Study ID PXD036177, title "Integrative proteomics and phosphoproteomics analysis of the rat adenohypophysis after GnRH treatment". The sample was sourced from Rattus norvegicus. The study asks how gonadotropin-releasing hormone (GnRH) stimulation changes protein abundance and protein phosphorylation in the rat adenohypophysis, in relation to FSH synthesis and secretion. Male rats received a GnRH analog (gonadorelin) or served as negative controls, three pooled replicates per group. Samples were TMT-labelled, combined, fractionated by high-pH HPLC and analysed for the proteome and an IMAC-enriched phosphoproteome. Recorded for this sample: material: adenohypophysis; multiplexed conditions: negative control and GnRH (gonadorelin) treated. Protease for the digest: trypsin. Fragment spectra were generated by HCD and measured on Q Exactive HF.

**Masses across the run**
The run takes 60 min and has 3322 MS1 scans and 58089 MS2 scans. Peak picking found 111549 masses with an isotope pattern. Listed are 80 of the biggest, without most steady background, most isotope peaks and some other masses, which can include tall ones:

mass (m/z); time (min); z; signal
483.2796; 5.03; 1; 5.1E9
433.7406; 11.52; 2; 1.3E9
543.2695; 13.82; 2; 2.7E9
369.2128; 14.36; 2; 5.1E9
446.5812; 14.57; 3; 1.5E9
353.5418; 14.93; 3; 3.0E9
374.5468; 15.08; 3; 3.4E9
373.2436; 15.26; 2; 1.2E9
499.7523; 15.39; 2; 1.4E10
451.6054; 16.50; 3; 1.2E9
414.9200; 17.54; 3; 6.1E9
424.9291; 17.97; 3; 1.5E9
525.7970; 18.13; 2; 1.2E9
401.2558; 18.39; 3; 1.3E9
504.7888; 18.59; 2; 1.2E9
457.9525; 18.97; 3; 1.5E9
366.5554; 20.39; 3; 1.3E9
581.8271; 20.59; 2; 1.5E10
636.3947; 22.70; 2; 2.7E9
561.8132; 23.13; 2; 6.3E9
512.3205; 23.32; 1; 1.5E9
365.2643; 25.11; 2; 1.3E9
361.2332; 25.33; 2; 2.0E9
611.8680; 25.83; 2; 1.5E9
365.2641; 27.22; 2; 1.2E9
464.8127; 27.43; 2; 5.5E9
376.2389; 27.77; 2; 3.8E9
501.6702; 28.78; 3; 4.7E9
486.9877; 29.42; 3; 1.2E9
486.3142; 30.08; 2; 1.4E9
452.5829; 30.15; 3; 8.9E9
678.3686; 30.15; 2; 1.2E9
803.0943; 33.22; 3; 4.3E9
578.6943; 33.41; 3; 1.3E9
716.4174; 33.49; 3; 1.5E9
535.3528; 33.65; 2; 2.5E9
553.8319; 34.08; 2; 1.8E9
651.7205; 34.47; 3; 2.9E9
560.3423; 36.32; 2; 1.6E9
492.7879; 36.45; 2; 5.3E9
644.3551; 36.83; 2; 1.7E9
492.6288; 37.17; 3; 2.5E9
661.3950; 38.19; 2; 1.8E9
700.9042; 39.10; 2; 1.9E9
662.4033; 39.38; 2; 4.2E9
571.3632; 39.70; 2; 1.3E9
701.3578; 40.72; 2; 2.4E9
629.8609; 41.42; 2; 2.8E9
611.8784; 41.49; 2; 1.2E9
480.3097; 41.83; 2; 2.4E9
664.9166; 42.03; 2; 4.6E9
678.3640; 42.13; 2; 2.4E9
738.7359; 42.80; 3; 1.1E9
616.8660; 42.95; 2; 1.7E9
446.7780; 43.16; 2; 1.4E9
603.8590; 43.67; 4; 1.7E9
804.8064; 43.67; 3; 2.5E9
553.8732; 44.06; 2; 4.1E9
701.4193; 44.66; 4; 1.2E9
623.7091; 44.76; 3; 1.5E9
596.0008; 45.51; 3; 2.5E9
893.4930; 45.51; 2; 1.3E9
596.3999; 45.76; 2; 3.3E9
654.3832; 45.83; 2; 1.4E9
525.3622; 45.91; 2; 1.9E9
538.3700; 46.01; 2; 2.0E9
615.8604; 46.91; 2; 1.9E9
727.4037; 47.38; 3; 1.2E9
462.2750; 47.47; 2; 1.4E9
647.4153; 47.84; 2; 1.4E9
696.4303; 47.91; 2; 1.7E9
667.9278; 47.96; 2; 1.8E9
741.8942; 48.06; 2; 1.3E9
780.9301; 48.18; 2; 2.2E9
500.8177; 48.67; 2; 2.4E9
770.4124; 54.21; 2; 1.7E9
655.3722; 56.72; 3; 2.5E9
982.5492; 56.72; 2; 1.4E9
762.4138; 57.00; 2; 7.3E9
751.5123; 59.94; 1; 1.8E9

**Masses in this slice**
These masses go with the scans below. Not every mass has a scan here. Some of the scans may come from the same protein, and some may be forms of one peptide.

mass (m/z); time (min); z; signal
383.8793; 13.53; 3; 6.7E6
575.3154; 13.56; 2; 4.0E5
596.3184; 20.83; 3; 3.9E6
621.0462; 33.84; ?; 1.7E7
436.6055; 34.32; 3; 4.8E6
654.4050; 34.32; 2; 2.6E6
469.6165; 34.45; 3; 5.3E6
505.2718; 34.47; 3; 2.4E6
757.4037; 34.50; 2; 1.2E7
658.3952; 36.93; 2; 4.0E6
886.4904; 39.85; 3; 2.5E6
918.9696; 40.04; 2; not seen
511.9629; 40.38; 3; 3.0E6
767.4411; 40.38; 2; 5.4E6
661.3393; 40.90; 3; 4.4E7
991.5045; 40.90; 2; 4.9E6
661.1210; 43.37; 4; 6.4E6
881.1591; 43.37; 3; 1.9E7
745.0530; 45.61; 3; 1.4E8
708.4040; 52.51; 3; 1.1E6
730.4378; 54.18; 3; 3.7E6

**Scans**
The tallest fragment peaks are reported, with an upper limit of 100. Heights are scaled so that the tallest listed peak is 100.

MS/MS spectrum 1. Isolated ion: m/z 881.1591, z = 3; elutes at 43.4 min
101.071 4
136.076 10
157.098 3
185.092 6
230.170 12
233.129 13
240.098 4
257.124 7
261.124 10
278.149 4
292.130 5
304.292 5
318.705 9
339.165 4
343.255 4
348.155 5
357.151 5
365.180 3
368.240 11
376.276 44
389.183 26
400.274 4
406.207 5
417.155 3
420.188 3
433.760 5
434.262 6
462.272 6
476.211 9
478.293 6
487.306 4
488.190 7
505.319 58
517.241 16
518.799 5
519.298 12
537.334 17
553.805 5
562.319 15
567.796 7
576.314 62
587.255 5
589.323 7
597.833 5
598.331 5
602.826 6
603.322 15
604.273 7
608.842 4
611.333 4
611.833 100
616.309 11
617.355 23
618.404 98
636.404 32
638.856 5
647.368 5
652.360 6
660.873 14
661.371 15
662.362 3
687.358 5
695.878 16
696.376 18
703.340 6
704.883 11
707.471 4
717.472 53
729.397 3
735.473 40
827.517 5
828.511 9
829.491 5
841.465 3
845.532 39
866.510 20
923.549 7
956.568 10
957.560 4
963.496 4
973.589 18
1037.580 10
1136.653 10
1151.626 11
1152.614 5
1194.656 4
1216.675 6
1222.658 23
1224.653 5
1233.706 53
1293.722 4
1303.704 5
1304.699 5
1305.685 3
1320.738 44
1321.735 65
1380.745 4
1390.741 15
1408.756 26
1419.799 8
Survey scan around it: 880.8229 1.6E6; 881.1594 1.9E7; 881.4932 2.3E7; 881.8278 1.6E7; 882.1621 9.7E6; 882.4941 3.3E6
Top hit: [TMT6plex]-LGHVVMGNNAVSPYQQVIEK[TMT6plex] (confidence 0.99)
From: Eukaryotic translation initiation factor 3 subunit E (Eif3e, Q641X8)
Peak labels:
376.276 → y1
505.319 → y2
618.404 → y3
717.472 → y4
845.532 → y5
973.589 → y6
1136.653 → y7
1233.706 → y8
617.355 → y8^2+
1320.738 → y9
660.873 → y9^2+
1419.799 → y10
343.255 → b1
400.274 → b2
537.334 → b3
636.404 → b4
318.705 → b4^2+
735.473 → b5
368.240 → b5^2+
866.510 → b6
433.760 → b6^2+
462.272 → b7^2+
1037.580 → b8
519.298 → b8^2+
1151.626 → b9
576.314 → b9^2+
1222.658 → b10
611.833 → b10^2+
1321.735 → b11
661.371 → b11^2+
1408.756 → b12
704.883 → b12^2+
487.306 → y2-H2O
827.517 → y5-H2O
828.511 → y5-NH3
956.568 → y6-NH3
478.293 → y6-H2O^2+
1216.675 → y8-NH3
608.842 → y8-NH3^2+
567.796 → b9-NH3^2+
602.826 → b10-H2O^2+
603.322 → b10-NH3^2+
1304.699 → b11-NH3
652.360 → b11-H2O^2+
1390.741 → b12-H2O
695.878 → b12-H2O^2+
696.376 → b12-NH3^2+
1194.656 → a10
157.098 → int SP-CO
185.092 → int SP
233.129 → int PY-CO
257.124 → int QQ
261.124 → int PY
292.130 → int YQ
348.155 → int SPY
357.151 → int GNNA
389.183 → int PYQ
417.155 → int MGNN
420.188 → int YQQ
476.211 → int SPYQ
517.241 → int PYQQ
616.309 → int PYQQV
729.397 → int PYQQVI
101.071 → Q immonium
136.076 → Y immonium
230.170 → tag ion

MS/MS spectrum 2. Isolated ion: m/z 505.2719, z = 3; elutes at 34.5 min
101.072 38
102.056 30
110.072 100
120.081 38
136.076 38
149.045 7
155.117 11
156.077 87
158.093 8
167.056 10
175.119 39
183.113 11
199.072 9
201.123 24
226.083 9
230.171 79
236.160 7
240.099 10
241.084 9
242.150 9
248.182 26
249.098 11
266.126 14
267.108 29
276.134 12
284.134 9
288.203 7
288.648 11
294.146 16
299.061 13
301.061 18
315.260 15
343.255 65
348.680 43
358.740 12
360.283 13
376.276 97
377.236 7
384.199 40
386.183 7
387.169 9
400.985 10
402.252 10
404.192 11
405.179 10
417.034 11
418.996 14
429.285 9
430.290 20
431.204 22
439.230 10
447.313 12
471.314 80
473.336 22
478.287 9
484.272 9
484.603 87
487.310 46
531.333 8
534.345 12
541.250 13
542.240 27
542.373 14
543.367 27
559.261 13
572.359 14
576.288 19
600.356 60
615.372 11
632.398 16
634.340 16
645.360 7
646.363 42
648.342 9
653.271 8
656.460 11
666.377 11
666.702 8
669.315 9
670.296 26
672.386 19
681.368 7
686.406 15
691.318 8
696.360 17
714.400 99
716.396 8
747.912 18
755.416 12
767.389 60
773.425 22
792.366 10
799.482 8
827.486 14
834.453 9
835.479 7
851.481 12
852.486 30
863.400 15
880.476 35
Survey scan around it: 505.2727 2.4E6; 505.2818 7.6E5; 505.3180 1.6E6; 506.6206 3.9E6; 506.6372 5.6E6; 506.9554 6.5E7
Top hit: [TMT6plex]-LQENLQQFQH (confidence 0.99)
From: Syntaxin-12 (Stx12, G3V7P1)
Peak labels:
156.077 → y1
284.134 → y2
431.204 → y3
559.261 → y4
343.255 → b1
471.314 → b2
600.356 → b3
714.400 → b4
827.486 → b5
266.126 → y2-H2O
267.108 → y2-NH3
541.250 → y4-H2O
542.240 → y4-NH3
670.296 → y5-NH3
315.260 → a1
572.359 → a3
686.406 → a4
404.192 → int QQF
101.072 → Q immonium
102.056 → E immonium
110.072 → H immonium
120.081 → F immonium
230.171 → tag ion

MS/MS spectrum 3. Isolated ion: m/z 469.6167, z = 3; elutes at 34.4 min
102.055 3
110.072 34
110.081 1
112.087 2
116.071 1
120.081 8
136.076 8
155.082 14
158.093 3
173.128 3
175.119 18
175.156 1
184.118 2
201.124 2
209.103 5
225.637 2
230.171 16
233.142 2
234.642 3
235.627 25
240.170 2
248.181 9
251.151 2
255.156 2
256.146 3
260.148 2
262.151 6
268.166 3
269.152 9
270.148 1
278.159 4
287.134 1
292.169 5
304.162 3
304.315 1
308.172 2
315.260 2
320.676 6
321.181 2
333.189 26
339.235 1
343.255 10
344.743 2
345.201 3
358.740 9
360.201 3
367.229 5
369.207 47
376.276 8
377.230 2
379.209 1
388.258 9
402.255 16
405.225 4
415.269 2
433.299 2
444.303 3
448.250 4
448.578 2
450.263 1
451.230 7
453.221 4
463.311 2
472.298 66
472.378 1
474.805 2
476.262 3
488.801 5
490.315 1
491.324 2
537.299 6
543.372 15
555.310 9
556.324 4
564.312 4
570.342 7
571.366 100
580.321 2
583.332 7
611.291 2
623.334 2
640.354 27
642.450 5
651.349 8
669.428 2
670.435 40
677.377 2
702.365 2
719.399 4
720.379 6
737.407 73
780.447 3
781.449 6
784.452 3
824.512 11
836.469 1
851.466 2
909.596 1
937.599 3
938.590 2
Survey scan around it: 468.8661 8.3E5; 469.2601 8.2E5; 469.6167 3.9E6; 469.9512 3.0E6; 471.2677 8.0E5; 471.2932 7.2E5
Top hit: [TMT6plex]-LEVVPGLHASR (confidence 0.99)
From: RAS p21 protein activator 4 (Rasa4, D3ZQH9)
Peak labels:
175.119 → y1
262.151 → y2
333.189 → y3
235.627 → y4^2+
583.332 → y5
292.169 → y5^2+
640.354 → y6
737.407 → y7
369.207 → y7^2+
836.469 → y8
343.255 → b1
472.298 → b2
571.366 → b3
670.435 → b4
824.512 → b6
937.599 → b7
158.093 → y1-NH3
453.221 → y4-NH3
719.399 → y7-H2O
720.379 → y7-NH3
360.201 → y7-H2O^2+
315.260 → a1
444.303 → a2
543.372 → a3
909.596 → a7
155.082 → int PG
209.103 → int HA
251.151 → int LH
268.166 → int PGL
308.172 → int GLH
379.209 → int GLHA
405.225 → int PGLH
476.262 → int PGLHA
102.055 → E immonium
110.072 → H immonium
112.087 → R-NH3 immonium
230.171 → tag ion

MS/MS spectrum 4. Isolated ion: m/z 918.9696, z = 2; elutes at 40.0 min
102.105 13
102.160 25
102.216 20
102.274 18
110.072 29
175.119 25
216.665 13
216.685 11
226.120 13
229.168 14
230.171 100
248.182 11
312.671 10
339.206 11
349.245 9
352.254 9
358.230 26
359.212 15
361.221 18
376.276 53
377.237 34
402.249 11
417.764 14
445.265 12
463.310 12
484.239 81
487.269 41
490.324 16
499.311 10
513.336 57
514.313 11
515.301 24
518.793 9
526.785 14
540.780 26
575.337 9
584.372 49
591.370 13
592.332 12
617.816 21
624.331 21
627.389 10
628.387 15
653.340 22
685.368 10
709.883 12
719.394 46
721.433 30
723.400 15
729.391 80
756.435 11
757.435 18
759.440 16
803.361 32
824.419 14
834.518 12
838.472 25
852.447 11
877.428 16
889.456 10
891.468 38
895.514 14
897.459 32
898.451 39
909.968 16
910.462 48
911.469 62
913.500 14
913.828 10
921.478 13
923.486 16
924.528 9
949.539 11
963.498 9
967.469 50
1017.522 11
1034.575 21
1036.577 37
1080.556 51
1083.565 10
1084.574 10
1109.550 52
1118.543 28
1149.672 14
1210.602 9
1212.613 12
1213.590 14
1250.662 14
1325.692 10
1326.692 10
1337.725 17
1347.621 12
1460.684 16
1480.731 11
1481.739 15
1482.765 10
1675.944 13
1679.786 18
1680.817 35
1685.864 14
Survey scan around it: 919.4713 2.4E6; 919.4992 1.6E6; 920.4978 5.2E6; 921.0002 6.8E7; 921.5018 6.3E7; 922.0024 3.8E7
Top hit: [TMT6plex]-FLNDTTLPHSC[Carbamidomethyl]FR (confidence 0.99)
From: Unconventional myosin-Ib (Myo1b, Q05096)
Peak labels:
175.119 → y1
803.361 → y6
1118.543 → y9
1347.621 → y11
1460.684 → y12
377.237 → b1
490.324 → b2
719.394 → b4
921.478 → b6
1034.575 → b7
1250.662 → b9-H2O
1337.725 → b10-H2O
349.245 → a1
909.968 → prec-H2O^2+
910.462 → prec-NH3^2+
110.072 → H immonium
230.171 → tag ion
Probable second peptide in the scan: [TMT6plex]-AADHVEDLPGALSTLSDLHAHK[TMT6plex], 3+, precursor 919.17. Ions: y1 376.276, b3 487.269, y2 513.336, y3 584.372, b4 624.331, y4 721.433, b5 723.400, y5 834.518, b6 852.447, y6 949.539, b7 967.469, y7 1036.577, b8 1080.556, y14 1675.944

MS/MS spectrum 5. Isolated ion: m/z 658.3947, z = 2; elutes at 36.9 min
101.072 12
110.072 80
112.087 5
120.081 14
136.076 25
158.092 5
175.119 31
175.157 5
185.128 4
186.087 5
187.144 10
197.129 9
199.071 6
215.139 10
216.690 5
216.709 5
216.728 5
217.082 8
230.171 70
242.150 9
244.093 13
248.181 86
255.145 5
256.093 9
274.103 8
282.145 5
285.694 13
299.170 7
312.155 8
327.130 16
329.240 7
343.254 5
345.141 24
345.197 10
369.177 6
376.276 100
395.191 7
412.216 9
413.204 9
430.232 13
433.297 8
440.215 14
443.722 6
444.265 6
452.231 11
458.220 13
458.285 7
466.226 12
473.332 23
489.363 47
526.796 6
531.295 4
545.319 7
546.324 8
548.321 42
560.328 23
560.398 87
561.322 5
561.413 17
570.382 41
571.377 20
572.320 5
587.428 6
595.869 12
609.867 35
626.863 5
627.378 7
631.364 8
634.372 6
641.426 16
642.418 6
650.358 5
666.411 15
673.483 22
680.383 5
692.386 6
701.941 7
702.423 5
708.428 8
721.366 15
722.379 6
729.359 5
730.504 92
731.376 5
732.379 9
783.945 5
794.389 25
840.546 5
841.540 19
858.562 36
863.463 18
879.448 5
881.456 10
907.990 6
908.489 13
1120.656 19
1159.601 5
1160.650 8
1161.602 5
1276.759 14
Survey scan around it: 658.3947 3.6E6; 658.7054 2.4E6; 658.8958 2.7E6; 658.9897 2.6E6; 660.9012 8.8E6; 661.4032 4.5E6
Top hit: AGDTLQGIALK[TMT6plex] (confidence 0.99)
From: LysM and putative peptidoglycan-binding domain-containing protein 2 (Lysmd2, A0A8J8XSR6)
Peak labels:
376.276 → y1
489.363 → y2
560.398 → y3
673.483 → y4
730.504 → y5
858.562 → y6
244.093 → b3
345.141 → b4
458.220 → b5
841.540 → y6-NH3
327.130 → b4-H2O
440.215 → b5-H2O
101.072 → a2
430.232 → a5
242.150 → int GIA
256.093 → int GDT-H2O
274.103 → int GDT
299.170 → int LQG
230.171 → tag ion

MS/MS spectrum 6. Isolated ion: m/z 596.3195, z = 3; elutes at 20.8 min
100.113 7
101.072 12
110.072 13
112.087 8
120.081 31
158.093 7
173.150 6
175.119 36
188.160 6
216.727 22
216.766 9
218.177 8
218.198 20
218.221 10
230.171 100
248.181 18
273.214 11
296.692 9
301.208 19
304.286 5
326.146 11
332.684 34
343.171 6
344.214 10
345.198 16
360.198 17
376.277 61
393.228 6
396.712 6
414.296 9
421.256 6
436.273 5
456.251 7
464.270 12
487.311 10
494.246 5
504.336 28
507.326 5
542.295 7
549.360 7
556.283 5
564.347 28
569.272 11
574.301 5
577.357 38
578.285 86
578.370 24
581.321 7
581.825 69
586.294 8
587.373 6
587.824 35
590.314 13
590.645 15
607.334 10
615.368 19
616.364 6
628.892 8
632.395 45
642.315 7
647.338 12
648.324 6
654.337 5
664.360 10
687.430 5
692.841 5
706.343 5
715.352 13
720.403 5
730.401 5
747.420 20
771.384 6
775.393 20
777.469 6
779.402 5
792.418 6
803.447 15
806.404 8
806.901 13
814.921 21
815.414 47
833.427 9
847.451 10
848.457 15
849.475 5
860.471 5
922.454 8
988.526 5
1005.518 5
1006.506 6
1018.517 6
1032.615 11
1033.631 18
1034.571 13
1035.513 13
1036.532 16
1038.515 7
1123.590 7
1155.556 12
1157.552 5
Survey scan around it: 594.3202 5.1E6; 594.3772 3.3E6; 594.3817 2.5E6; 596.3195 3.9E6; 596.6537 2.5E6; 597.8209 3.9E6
Top hit: [TMT6plex]-YRDQFTDQQK[TMT6plex] (confidence 0.90)
From: Unconventional myosin-Ib (Myo1b, Q05096)
Peak labels:
376.277 → y1
504.336 → y2
632.395 → y3
747.420 → y4
848.457 → y5
1123.590 → y7
393.228 → b1
664.360 → b3
332.684 → b3^2+
792.418 → b4
396.712 → b4^2+
1155.556 → b7
578.285 → b7^2+
642.315 → b8^2+
706.343 → b9^2+
487.311 → y2-NH3
615.368 → y3-NH3
730.401 → y4-NH3
647.338 → b3-NH3
775.393 → b4-NH3
922.454 → b5-NH3
569.272 → b7-H2O^2+
590.314 → prec-H2O^3+
590.645 → prec-NH3^3+
101.072 → Q immonium
112.087 → R-NH3 immonium
120.081 → F immonium
230.171 → tag ion

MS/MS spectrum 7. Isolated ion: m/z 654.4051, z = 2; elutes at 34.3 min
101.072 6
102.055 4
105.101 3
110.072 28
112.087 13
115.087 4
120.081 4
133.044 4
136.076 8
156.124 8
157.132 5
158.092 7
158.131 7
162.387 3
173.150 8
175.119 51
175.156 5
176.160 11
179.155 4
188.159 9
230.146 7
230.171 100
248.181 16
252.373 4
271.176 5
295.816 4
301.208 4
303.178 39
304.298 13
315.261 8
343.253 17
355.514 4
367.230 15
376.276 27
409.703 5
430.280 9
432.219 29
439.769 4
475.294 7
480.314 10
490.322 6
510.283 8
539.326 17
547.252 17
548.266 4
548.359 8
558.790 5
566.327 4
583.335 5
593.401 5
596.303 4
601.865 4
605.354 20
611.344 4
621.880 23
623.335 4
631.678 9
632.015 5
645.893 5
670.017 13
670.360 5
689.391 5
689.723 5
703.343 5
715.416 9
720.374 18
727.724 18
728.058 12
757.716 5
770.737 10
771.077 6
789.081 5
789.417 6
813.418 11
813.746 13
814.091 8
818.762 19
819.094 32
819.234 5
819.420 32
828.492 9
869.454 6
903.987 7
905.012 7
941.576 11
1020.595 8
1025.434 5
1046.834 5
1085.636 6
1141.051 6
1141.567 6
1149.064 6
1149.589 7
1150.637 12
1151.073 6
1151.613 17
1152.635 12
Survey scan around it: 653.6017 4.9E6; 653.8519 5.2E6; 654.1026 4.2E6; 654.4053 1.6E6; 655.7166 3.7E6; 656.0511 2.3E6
Top hit: [TMT6plex]-HLLGVEAALR (confidence 0.99)
From: RAS p21 protein activator 4 (Rasa4, D3ZQH9)
Peak labels:
175.119 → y1
430.280 → y4
715.416 → y7
828.492 → y8
941.576 → y9
367.230 → b1
480.314 → b2
593.401 → b3
439.769 → b6^2+
475.294 → b7^2+
1020.595 → b8
158.092 → y1-NH3
271.176 → y2-NH3
645.893 → prec-NH3^2+
102.055 → E immonium
110.072 → H immonium
112.087 → R-NH3 immonium
230.171 → tag ion

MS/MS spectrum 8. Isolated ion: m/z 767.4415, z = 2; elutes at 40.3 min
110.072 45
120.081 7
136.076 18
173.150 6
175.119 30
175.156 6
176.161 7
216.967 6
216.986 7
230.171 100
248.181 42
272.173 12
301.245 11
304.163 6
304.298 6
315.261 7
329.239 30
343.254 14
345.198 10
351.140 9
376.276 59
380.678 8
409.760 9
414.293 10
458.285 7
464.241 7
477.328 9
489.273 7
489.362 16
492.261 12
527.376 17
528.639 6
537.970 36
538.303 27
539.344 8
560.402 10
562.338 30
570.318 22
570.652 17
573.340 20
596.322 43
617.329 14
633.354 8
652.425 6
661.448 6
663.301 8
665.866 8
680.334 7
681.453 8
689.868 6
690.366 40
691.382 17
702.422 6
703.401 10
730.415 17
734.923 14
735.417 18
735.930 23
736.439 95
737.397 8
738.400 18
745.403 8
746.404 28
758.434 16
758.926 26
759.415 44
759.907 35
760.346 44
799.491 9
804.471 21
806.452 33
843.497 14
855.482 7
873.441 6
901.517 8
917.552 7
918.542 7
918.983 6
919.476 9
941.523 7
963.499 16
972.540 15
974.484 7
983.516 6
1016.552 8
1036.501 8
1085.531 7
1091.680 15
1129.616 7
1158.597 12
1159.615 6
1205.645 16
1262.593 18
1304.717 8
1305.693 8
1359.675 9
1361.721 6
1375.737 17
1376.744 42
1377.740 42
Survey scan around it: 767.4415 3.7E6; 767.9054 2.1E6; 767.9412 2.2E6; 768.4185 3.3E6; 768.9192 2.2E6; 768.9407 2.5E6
Top hit: [TMT6plex]-VC[Carbamidomethyl]QILEGEK[TMT6plex] (confidence 0.99)
From: Insulin receptor (Insr, P15127)
Peak labels:
376.276 → y1
562.338 → y3
691.382 → y4
804.471 → y5
917.552 → y6
1205.645 → y8
329.239 → b1
489.273 → b2
617.329 → b3
730.415 → b4
843.497 → b5
972.540 → b6
1158.597 → b8
301.245 → a1
702.422 → a4
758.434 → prec-H2O^2+
758.926 → prec-NH3^2+
230.171 → tag ion

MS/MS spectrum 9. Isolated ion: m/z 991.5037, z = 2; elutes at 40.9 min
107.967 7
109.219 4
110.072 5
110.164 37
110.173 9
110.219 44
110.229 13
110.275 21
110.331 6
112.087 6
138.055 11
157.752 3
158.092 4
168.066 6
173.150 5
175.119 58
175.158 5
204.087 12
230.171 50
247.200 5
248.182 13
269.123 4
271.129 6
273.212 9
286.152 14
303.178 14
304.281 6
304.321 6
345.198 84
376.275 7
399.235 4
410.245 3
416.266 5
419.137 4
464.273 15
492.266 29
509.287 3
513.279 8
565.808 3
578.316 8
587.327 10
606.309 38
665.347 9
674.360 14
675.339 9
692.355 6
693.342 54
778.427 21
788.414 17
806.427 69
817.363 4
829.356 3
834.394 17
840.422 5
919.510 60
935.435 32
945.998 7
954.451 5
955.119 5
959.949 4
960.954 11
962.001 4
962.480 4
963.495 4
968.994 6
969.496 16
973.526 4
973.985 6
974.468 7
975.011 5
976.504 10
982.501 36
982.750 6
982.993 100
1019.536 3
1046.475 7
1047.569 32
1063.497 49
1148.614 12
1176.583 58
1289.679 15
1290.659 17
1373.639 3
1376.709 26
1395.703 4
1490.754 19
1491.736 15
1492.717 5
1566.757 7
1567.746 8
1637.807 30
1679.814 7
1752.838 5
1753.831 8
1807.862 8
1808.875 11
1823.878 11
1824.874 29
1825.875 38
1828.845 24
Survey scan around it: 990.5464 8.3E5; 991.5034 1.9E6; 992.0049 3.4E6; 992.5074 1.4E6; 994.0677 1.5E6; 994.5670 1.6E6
Top hit: [TMT6plex]-DFNSIIQTC[Carbamidomethyl]SGNIQR (confidence 0.99)
From: Syntaxin-12 (Stx12, G3V7P1)
Peak labels:
175.119 → y1
303.178 → y2
416.266 → y3
587.327 → y5
674.360 → y6
834.394 → y7
935.435 → y8
1063.497 → y9
1176.583 → y10
1289.679 → y11
1376.709 → y12
1490.754 → y13
1637.807 → y14
345.198 → b1
492.266 → b2
606.309 → b3
693.342 → b4
806.427 → b5
919.510 → b6
1047.569 → b7
1148.614 → b8
1566.757 → b12
1679.814 → b13
158.092 → y1-NH3
286.152 → y2-NH3
399.235 → y3-NH3
513.279 → y4-NH3
817.363 → y7-NH3
1046.475 → y9-NH3
675.339 → b4-H2O
788.414 → b5-H2O
464.273 → a2
578.316 → a3
665.347 → a4
778.427 → a5
982.501 → prec-H2O^2+
982.993 → prec-NH3^2+
419.137 → int C[Carbamidomethyl]SGN
112.087 → R-NH3 immonium
230.171 → tag ion

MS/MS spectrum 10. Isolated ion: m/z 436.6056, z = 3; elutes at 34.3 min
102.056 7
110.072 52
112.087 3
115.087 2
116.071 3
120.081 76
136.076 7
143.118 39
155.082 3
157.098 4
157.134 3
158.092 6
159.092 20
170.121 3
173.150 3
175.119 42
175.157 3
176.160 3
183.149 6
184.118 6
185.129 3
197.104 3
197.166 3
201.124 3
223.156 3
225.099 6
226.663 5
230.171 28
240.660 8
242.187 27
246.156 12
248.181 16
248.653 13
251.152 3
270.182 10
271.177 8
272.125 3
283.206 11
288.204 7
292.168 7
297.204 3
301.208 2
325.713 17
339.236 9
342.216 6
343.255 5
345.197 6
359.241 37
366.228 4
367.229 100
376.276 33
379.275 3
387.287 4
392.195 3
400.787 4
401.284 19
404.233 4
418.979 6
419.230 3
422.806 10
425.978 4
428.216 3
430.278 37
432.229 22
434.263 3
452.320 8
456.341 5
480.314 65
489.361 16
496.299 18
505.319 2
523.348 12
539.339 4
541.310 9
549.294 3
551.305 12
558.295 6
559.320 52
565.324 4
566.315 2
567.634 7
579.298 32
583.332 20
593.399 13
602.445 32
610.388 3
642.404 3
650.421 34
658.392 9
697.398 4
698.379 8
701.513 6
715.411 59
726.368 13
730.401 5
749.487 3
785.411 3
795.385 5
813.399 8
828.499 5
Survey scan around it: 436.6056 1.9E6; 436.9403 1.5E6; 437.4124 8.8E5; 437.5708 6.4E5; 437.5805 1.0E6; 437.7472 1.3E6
Same neutral mass as scan 7, at another charge and at about the same time. Recurring here: that scan's b1, b2, b3, y1, y4, y7 and y8.
Top hit: [TMT6plex]-HLLGVEAALR (confidence 0.99)
From: RAS p21 protein activator 4 (Rasa4, D3ZQH9)
Peak labels:
175.119 → y1
288.204 → y2
359.241 → y3
430.278 → y4
559.320 → y5
658.392 → y6
715.411 → y7
828.499 → y8
367.229 → b1
184.118 → b1^2+
480.314 → b2
240.660 → b2^2+
593.399 → b3
297.204 → b3^2+
650.421 → b4
325.713 → b4^2+
749.487 → b5
158.092 → y1-NH3
271.177 → y2-NH3
342.216 → y3-NH3
541.310 → y5-H2O
697.398 → y7-H2O
698.379 → y7-NH3
339.236 → a1
452.320 → a2
157.098 → int GV
157.134 → int AL-CO
185.129 → int AL
270.182 → int LGV
272.125 → int EAA
102.056 → E immonium
110.072 → H immonium
112.087 → R-NH3 immonium
230.171 → tag ion
Probable second peptide in the scan: [TMT6plex]-DSFFSHIAR, 3+, precursor 436.90. Ions: y2 246.156, b2 432.229, y4 496.299, b3 579.298, y5 583.332, b4 726.368, y6 730.401, b5 813.399

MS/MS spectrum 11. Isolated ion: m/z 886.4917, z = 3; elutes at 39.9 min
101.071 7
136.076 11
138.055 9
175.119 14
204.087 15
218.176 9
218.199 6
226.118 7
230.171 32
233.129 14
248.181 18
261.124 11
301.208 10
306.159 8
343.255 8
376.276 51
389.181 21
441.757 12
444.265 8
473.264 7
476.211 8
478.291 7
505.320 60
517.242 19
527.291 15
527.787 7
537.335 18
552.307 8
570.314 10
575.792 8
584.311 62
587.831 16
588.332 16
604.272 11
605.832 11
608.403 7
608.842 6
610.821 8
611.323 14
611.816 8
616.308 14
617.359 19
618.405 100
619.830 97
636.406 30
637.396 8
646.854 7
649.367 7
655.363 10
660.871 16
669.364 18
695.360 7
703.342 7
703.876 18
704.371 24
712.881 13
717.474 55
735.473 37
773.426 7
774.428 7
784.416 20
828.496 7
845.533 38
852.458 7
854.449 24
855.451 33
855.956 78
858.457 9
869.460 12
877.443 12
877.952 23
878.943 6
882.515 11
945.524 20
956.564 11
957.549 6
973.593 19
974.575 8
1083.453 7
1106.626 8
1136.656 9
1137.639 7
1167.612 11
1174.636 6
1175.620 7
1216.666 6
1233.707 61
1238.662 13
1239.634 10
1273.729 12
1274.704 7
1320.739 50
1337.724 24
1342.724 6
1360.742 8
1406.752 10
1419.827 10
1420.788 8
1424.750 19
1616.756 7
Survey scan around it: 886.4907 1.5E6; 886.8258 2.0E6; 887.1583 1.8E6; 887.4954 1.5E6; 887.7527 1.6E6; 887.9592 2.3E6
Relative to scan 1, the neutral mass is about 16.00 Da heavier. Shared peaks include scan 1's y4, y5, y6, y7, y8, y8^2+, y9 and y9^2+. Moved by the same mass, divided by the ion's charge: that scan's b6 to 882.515, b6^2+ to 441.757, b8^2+ to 527.291, b9 to 1167.612, b9^2+ to 584.311.
Top hit: [TMT6plex]-LGHVVM[Oxidation]GNNAVSPYQQVIEK[TMT6plex] (confidence 0.99)
From: Eukaryotic translation initiation factor 3 subunit E (Eif3e, Q641X8)
Peak labels:
376.276 → y1
505.320 → y2
618.405 → y3
717.474 → y4
845.533 → y5
973.593 → y6
1136.656 → y7
1233.707 → y8
617.359 → y8^2+
1320.739 → y9
660.871 → y9^2+
343.255 → b1
537.335 → b3
636.406 → b4
735.473 → b5
882.515 → b6
441.757 → b6^2+
527.291 → b8^2+
1167.612 → b9
584.311 → b9^2+
1238.662 → b10
619.830 → b10^2+
1337.724 → b11
669.364 → b11^2+
1424.750 → b12
712.881 → b12^2+
828.496 → y5-NH3
956.564 → y6-NH3
478.291 → y6-H2O^2+
608.842 → y8-NH3^2+
575.792 → b9-NH3^2+
610.821 → b10-H2O^2+
611.323 → b10-NH3^2+
1273.729 → b11-CH4SO
1406.752 → b12-H2O
703.876 → b12-H2O^2+
704.371 → b12-NH3^2+
233.129 → int PY-CO
261.124 → int PY
389.181 → int PYQ
517.242 → int PYQQ
616.308 → int PYQQV
101.071 → Q immonium
136.076 → Y immonium
230.171 → tag ion

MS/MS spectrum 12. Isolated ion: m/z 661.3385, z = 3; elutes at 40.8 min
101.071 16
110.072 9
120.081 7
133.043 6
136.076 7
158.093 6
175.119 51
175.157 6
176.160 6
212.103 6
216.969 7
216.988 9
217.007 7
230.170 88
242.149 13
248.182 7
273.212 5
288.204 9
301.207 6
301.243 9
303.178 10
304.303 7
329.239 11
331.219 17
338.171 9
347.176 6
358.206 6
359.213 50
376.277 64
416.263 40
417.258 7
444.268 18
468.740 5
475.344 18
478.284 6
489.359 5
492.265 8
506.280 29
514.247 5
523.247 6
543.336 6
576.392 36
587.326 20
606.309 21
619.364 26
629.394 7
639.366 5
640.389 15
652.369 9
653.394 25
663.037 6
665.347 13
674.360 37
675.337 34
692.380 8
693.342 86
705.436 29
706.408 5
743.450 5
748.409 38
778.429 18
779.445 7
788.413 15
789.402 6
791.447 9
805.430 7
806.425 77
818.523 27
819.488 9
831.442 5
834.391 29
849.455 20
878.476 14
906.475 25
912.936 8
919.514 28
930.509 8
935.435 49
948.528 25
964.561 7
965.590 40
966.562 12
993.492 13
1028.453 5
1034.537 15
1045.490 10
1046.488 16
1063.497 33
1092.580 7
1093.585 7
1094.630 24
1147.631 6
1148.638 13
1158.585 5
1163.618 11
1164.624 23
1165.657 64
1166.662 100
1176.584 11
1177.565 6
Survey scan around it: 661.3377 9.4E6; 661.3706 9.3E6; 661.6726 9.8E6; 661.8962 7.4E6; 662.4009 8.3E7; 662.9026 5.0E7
Same neutral mass as scan 9, at another charge and at about the same time. Recurring here: that scan's y2, y3, y5, y6, y7, y8, y9 and y10.
Top hit: [TMT6plex]-DFNSIIQTC[Carbamidomethyl]SGNIQR (confidence 0.99)
From: Syntaxin-12 (Stx12, G3V7P1)
Peak labels:
175.119 → y1
303.178 → y2
416.263 → y3
587.326 → y5
674.360 → y6
834.391 → y7
935.435 → y8
1063.497 → y9
1176.584 → y10
492.265 → b2
606.309 → b3
693.342 → b4
806.425 → b5
919.514 → b6
158.093 → y1-NH3
1045.490 → y9-H2O
523.247 → y9-H2O^2+
675.337 → b4-H2O
788.413 → b5-H2O
789.402 → b5-NH3
665.347 → a4
778.429 → a5
101.071 → Q immonium
120.081 → F immonium
133.043 → C(cam) immonium
230.170 → tag ion

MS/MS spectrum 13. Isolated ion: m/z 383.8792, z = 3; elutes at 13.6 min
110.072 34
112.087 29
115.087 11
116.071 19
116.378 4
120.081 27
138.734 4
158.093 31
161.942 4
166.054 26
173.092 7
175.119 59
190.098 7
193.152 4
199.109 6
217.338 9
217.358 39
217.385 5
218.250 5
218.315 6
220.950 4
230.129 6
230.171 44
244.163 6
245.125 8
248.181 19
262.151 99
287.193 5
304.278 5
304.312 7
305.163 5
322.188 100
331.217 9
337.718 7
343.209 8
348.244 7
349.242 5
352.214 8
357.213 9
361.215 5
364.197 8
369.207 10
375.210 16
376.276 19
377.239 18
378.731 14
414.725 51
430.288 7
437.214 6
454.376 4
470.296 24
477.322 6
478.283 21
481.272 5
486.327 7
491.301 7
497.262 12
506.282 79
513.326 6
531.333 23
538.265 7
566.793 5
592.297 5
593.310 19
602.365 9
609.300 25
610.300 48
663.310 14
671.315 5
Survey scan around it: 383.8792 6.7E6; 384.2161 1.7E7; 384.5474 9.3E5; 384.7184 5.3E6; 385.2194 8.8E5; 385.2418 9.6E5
Top hit: [TMT6plex]-TRPEDFR (confidence 0.95)
From: Insulin receptor (Insr, P15127)
Peak labels:
175.119 → y1
322.188 → y2
437.214 → y3
663.310 → y5
331.217 → b1
244.163 → b2^2+
357.213 → b4^2+
414.725 → b5^2+
158.093 → y1-NH3
305.163 → y2-NH3
470.296 → b2-NH3
112.087 → R-NH3 immonium
120.081 → F immonium
230.171 → tag ion

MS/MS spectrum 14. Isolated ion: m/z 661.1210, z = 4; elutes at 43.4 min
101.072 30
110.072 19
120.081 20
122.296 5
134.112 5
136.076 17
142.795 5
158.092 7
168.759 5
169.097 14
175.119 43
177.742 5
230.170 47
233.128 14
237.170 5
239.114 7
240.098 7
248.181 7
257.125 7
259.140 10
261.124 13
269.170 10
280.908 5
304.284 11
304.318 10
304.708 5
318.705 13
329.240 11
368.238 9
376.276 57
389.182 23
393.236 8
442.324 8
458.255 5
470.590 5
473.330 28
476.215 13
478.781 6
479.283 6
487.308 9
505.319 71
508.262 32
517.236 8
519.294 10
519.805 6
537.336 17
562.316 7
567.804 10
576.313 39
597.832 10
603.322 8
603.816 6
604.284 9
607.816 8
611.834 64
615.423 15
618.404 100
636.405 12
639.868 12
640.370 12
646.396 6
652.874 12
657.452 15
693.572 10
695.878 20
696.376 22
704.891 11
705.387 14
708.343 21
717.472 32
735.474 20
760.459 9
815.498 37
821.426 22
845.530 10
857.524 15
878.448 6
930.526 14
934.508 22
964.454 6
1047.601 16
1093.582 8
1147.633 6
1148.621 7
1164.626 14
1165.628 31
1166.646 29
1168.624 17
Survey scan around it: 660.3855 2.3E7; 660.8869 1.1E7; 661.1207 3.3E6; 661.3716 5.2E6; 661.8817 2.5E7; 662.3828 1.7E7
The same neutral mass as scan 1, at another charge and at about the same time. The peaks in common include scan 1's b9^2+, b10^2+, b12^2+, y1, y2, y3, y4 and y5.
Top hit: [TMT6plex]-LGHVVMGNNAVSPYQQVIEK[TMT6plex] (confidence 0.99)
From: Eukaryotic translation initiation factor 3 subunit E (Eif3e, Q641X8)
Peak labels:
376.276 → y1
505.319 → y2
618.404 → y3
717.472 → y4
845.530 → y5
537.336 → b3
269.170 → b3^2+
636.405 → b4
318.705 → b4^2+
735.474 → b5
368.238 → b5^2+
519.294 → b8^2+
576.313 → b9^2+
611.834 → b10^2+
704.891 → b12^2+
487.308 → y2-H2O
478.781 → y6-NH3^2+
567.804 → b9-NH3^2+
603.322 → b10-NH3^2+
695.878 → b12-H2O^2+
696.376 → b12-NH3^2+
233.128 → int PY-CO
257.125 → int QQ
261.124 → int PY
389.182 → int PYQ
476.215 → int SPYQ
101.072 → Q immonium
110.072 → H immonium
136.076 → Y immonium
230.170 → tag ion
479.283 → y6-NH3^2+ isotope
705.387 → b12^2+ isotope
Probable second peptide in the scan: [TMT6plex]-YDAEILLTR, 2+, precursor 661.88. Ions: y1 175.119, b2 508.262, y5 615.423, b4 708.343, y7 815.498, b5 821.426, y8 930.526, b6 934.508, b7 1047.601

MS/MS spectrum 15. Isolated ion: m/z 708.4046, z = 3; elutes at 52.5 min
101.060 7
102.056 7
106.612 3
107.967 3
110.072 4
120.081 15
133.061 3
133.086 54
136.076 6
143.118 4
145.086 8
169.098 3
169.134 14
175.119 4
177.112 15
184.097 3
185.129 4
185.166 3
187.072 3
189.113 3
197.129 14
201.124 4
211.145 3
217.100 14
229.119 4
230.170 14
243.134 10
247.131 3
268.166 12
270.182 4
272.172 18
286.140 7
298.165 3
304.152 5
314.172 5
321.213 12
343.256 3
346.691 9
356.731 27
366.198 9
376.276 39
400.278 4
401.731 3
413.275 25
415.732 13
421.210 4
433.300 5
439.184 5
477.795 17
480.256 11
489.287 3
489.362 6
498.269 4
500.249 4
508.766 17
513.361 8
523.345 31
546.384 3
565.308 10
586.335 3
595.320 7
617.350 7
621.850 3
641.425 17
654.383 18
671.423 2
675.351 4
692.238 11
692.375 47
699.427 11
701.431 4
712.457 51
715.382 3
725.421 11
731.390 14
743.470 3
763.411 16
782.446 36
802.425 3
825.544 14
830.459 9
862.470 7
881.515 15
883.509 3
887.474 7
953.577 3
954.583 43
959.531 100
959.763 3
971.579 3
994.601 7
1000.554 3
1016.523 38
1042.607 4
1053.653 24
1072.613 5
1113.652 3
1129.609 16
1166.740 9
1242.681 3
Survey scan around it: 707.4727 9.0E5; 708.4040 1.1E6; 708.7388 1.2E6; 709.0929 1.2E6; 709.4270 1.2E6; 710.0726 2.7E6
Top hit: [TMT6plex]-STAQNVEGIIVGAMFK[TMT6plex] (confidence 0.99)
From: Unc-80 homolog, NALCN channel complex subunit (Unc80, D3ZXX3)
Peak labels:
376.276 → y1
523.345 → y2
654.383 → y3
725.421 → y4
782.446 → y5
881.515 → y6
994.601 → y7
489.287 → b3
617.350 → b4
731.390 → b5
830.459 → b6
1016.523 → b8
1129.609 → b9
1242.681 → b10
270.182 → int IVG
286.140 → int VEG
102.056 → E immonium
120.081 → F immonium
230.170 → tag ion

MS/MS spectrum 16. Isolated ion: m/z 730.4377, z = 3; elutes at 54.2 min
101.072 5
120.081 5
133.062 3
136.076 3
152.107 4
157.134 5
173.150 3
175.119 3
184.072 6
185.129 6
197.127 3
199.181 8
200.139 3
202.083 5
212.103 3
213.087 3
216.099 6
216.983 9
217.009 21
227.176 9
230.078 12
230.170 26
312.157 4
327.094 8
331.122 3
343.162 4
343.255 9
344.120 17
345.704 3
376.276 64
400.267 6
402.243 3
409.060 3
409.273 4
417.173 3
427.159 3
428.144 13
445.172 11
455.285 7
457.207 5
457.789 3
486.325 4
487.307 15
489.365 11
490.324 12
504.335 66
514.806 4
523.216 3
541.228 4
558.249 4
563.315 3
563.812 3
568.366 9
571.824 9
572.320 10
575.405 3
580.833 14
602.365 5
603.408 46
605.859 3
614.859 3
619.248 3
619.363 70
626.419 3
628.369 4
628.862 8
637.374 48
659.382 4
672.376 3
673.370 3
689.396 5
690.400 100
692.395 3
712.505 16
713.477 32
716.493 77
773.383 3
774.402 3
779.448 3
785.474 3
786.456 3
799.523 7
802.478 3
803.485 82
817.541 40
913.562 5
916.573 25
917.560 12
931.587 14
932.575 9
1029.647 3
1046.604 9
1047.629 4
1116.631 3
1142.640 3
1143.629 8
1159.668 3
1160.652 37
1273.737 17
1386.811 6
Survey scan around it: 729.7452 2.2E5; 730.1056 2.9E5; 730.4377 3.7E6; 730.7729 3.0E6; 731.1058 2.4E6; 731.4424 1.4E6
Top hit: [TMT6plex]-IFLLTNN[Deamidated]NLLLADQK[TMT6plex] (confidence 0.75); [TMT6plex]-IFLLTNNN[Deamidated]LLLADQK[TMT6plex] (confidence 0.15); [TMT6plex]-IFLLTN[Deamidated]NNLLLADQK[TMT6plex] (confidence 0.10)
The doubt is over which residue is modified.
From: Unconventional myosin-Ib (Myo1b, Q05096)
Peak labels (first sequence):
376.276 → y1
504.335 → y2
619.363 → y3
690.400 → y4
345.704 → y4^2+
803.485 → y5
402.243 → y5^2+
916.573 → y6
1029.647 → y7
343.255 → b1
490.324 → b2
603.408 → b3
716.493 → b4
817.541 → b5
931.587 → b6
1046.604 → b7
1160.652 → b8
1273.737 → b9
1386.811 → b10
486.325 → y2-H2O
487.307 → y2-NH3
673.370 → y4-NH3
785.474 → y5-H2O
786.456 → y5-NH3
799.523 → b5-H2O
1142.640 → b8-H2O
1143.629 → b8-NH3
157.134 → int LA-CO
185.129 → int LA
199.181 → int LL-CO
202.083 → int NN[Deamidated]-CO
216.099 → int TN
227.176 → int LL
230.078 → int NN[Deamidated]
343.162 → int N[Deamidated]NL
344.120 → int NN[Deamidated]N
445.172 → int TNN[Deamidated]N
457.207 → int NN[Deamidated]NL
101.072 → Q immonium
120.081 → F immonium
230.170 → tag ion

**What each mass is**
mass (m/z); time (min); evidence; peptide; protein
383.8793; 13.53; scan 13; [TMT6plex]-TRPEDFR; Insr
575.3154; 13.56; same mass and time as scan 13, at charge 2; [TMT6plex]-TRPEDFR; Insr
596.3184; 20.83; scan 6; [TMT6plex]-YRDQFTDQQK[TMT6plex]; Myo1b
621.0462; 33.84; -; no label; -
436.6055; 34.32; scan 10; [TMT6plex]-HLLGVEAALR; Rasa4
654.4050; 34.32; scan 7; [TMT6plex]-HLLGVEAALR; Rasa4
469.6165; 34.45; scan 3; [TMT6plex]-LEVVPGLHASR; Rasa4
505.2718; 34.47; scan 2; [TMT6plex]-LQENLQQFQH; Stx12
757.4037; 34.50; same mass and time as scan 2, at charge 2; [TMT6plex]-LQENLQQFQH; Stx12
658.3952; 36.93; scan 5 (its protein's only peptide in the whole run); AGDTLQGIALK[TMT6plex]; Lysmd2 (rests on one peptide)
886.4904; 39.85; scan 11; [TMT6plex]-LGHVVM[Oxidation]GNNAVSPYQQVIEK[TMT6plex]; Eif3e
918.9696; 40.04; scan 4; [TMT6plex]-FLNDTTLPHSC[Carbamidomethyl]FR; Myo1b
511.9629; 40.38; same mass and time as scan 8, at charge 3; [TMT6plex]-VC[Carbamidomethyl]QILEGEK[TMT6plex]; Insr
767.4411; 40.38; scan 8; [TMT6plex]-VC[Carbamidomethyl]QILEGEK[TMT6plex]; Insr
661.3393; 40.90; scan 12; [TMT6plex]-DFNSIIQTC[Carbamidomethyl]SGNIQR; Stx12
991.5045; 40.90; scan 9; [TMT6plex]-DFNSIIQTC[Carbamidomethyl]SGNIQR; Stx12
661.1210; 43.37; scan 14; [TMT6plex]-LGHVVMGNNAVSPYQQVIEK[TMT6plex]; Eif3e
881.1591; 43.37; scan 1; [TMT6plex]-LGHVVMGNNAVSPYQQVIEK[TMT6plex]; Eif3e
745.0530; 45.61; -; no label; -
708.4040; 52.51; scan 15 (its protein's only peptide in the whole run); [TMT6plex]-STAQNVEGIIVGAMFK[TMT6plex]; Unc80 (rests on one peptide)
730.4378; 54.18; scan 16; [TMT6plex]-IFLLTNN[Deamidated]NLLLADQK[TMT6plex] (site uncertain); Myo1b

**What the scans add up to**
- Scans 2, 9 and 12: 2 peptides of Syntaxin-12 (Stx12, G3V7P1). These scans cover residues 21-35 and 59-68 of its 274 residues.
- Scans 3, 7 and 10: 2 peptides of RAS p21 protein activator 4 (Rasa4, D3ZQH9). These scans cover residues 190-200 and 798-807 of its 869 residues.
- Scans 4, 6 and 16: 3 peptides of Unconventional myosin-Ib (Myo1b, Q05096). These scans cover residues 499-511, 926-935 and 1007-1021 of its 1136 residues.
- Scans 8 and 13: 2 peptides of Insulin receptor (Insr, P15127). These scans cover residues 67-73 and 337-345 of its 1383 residues.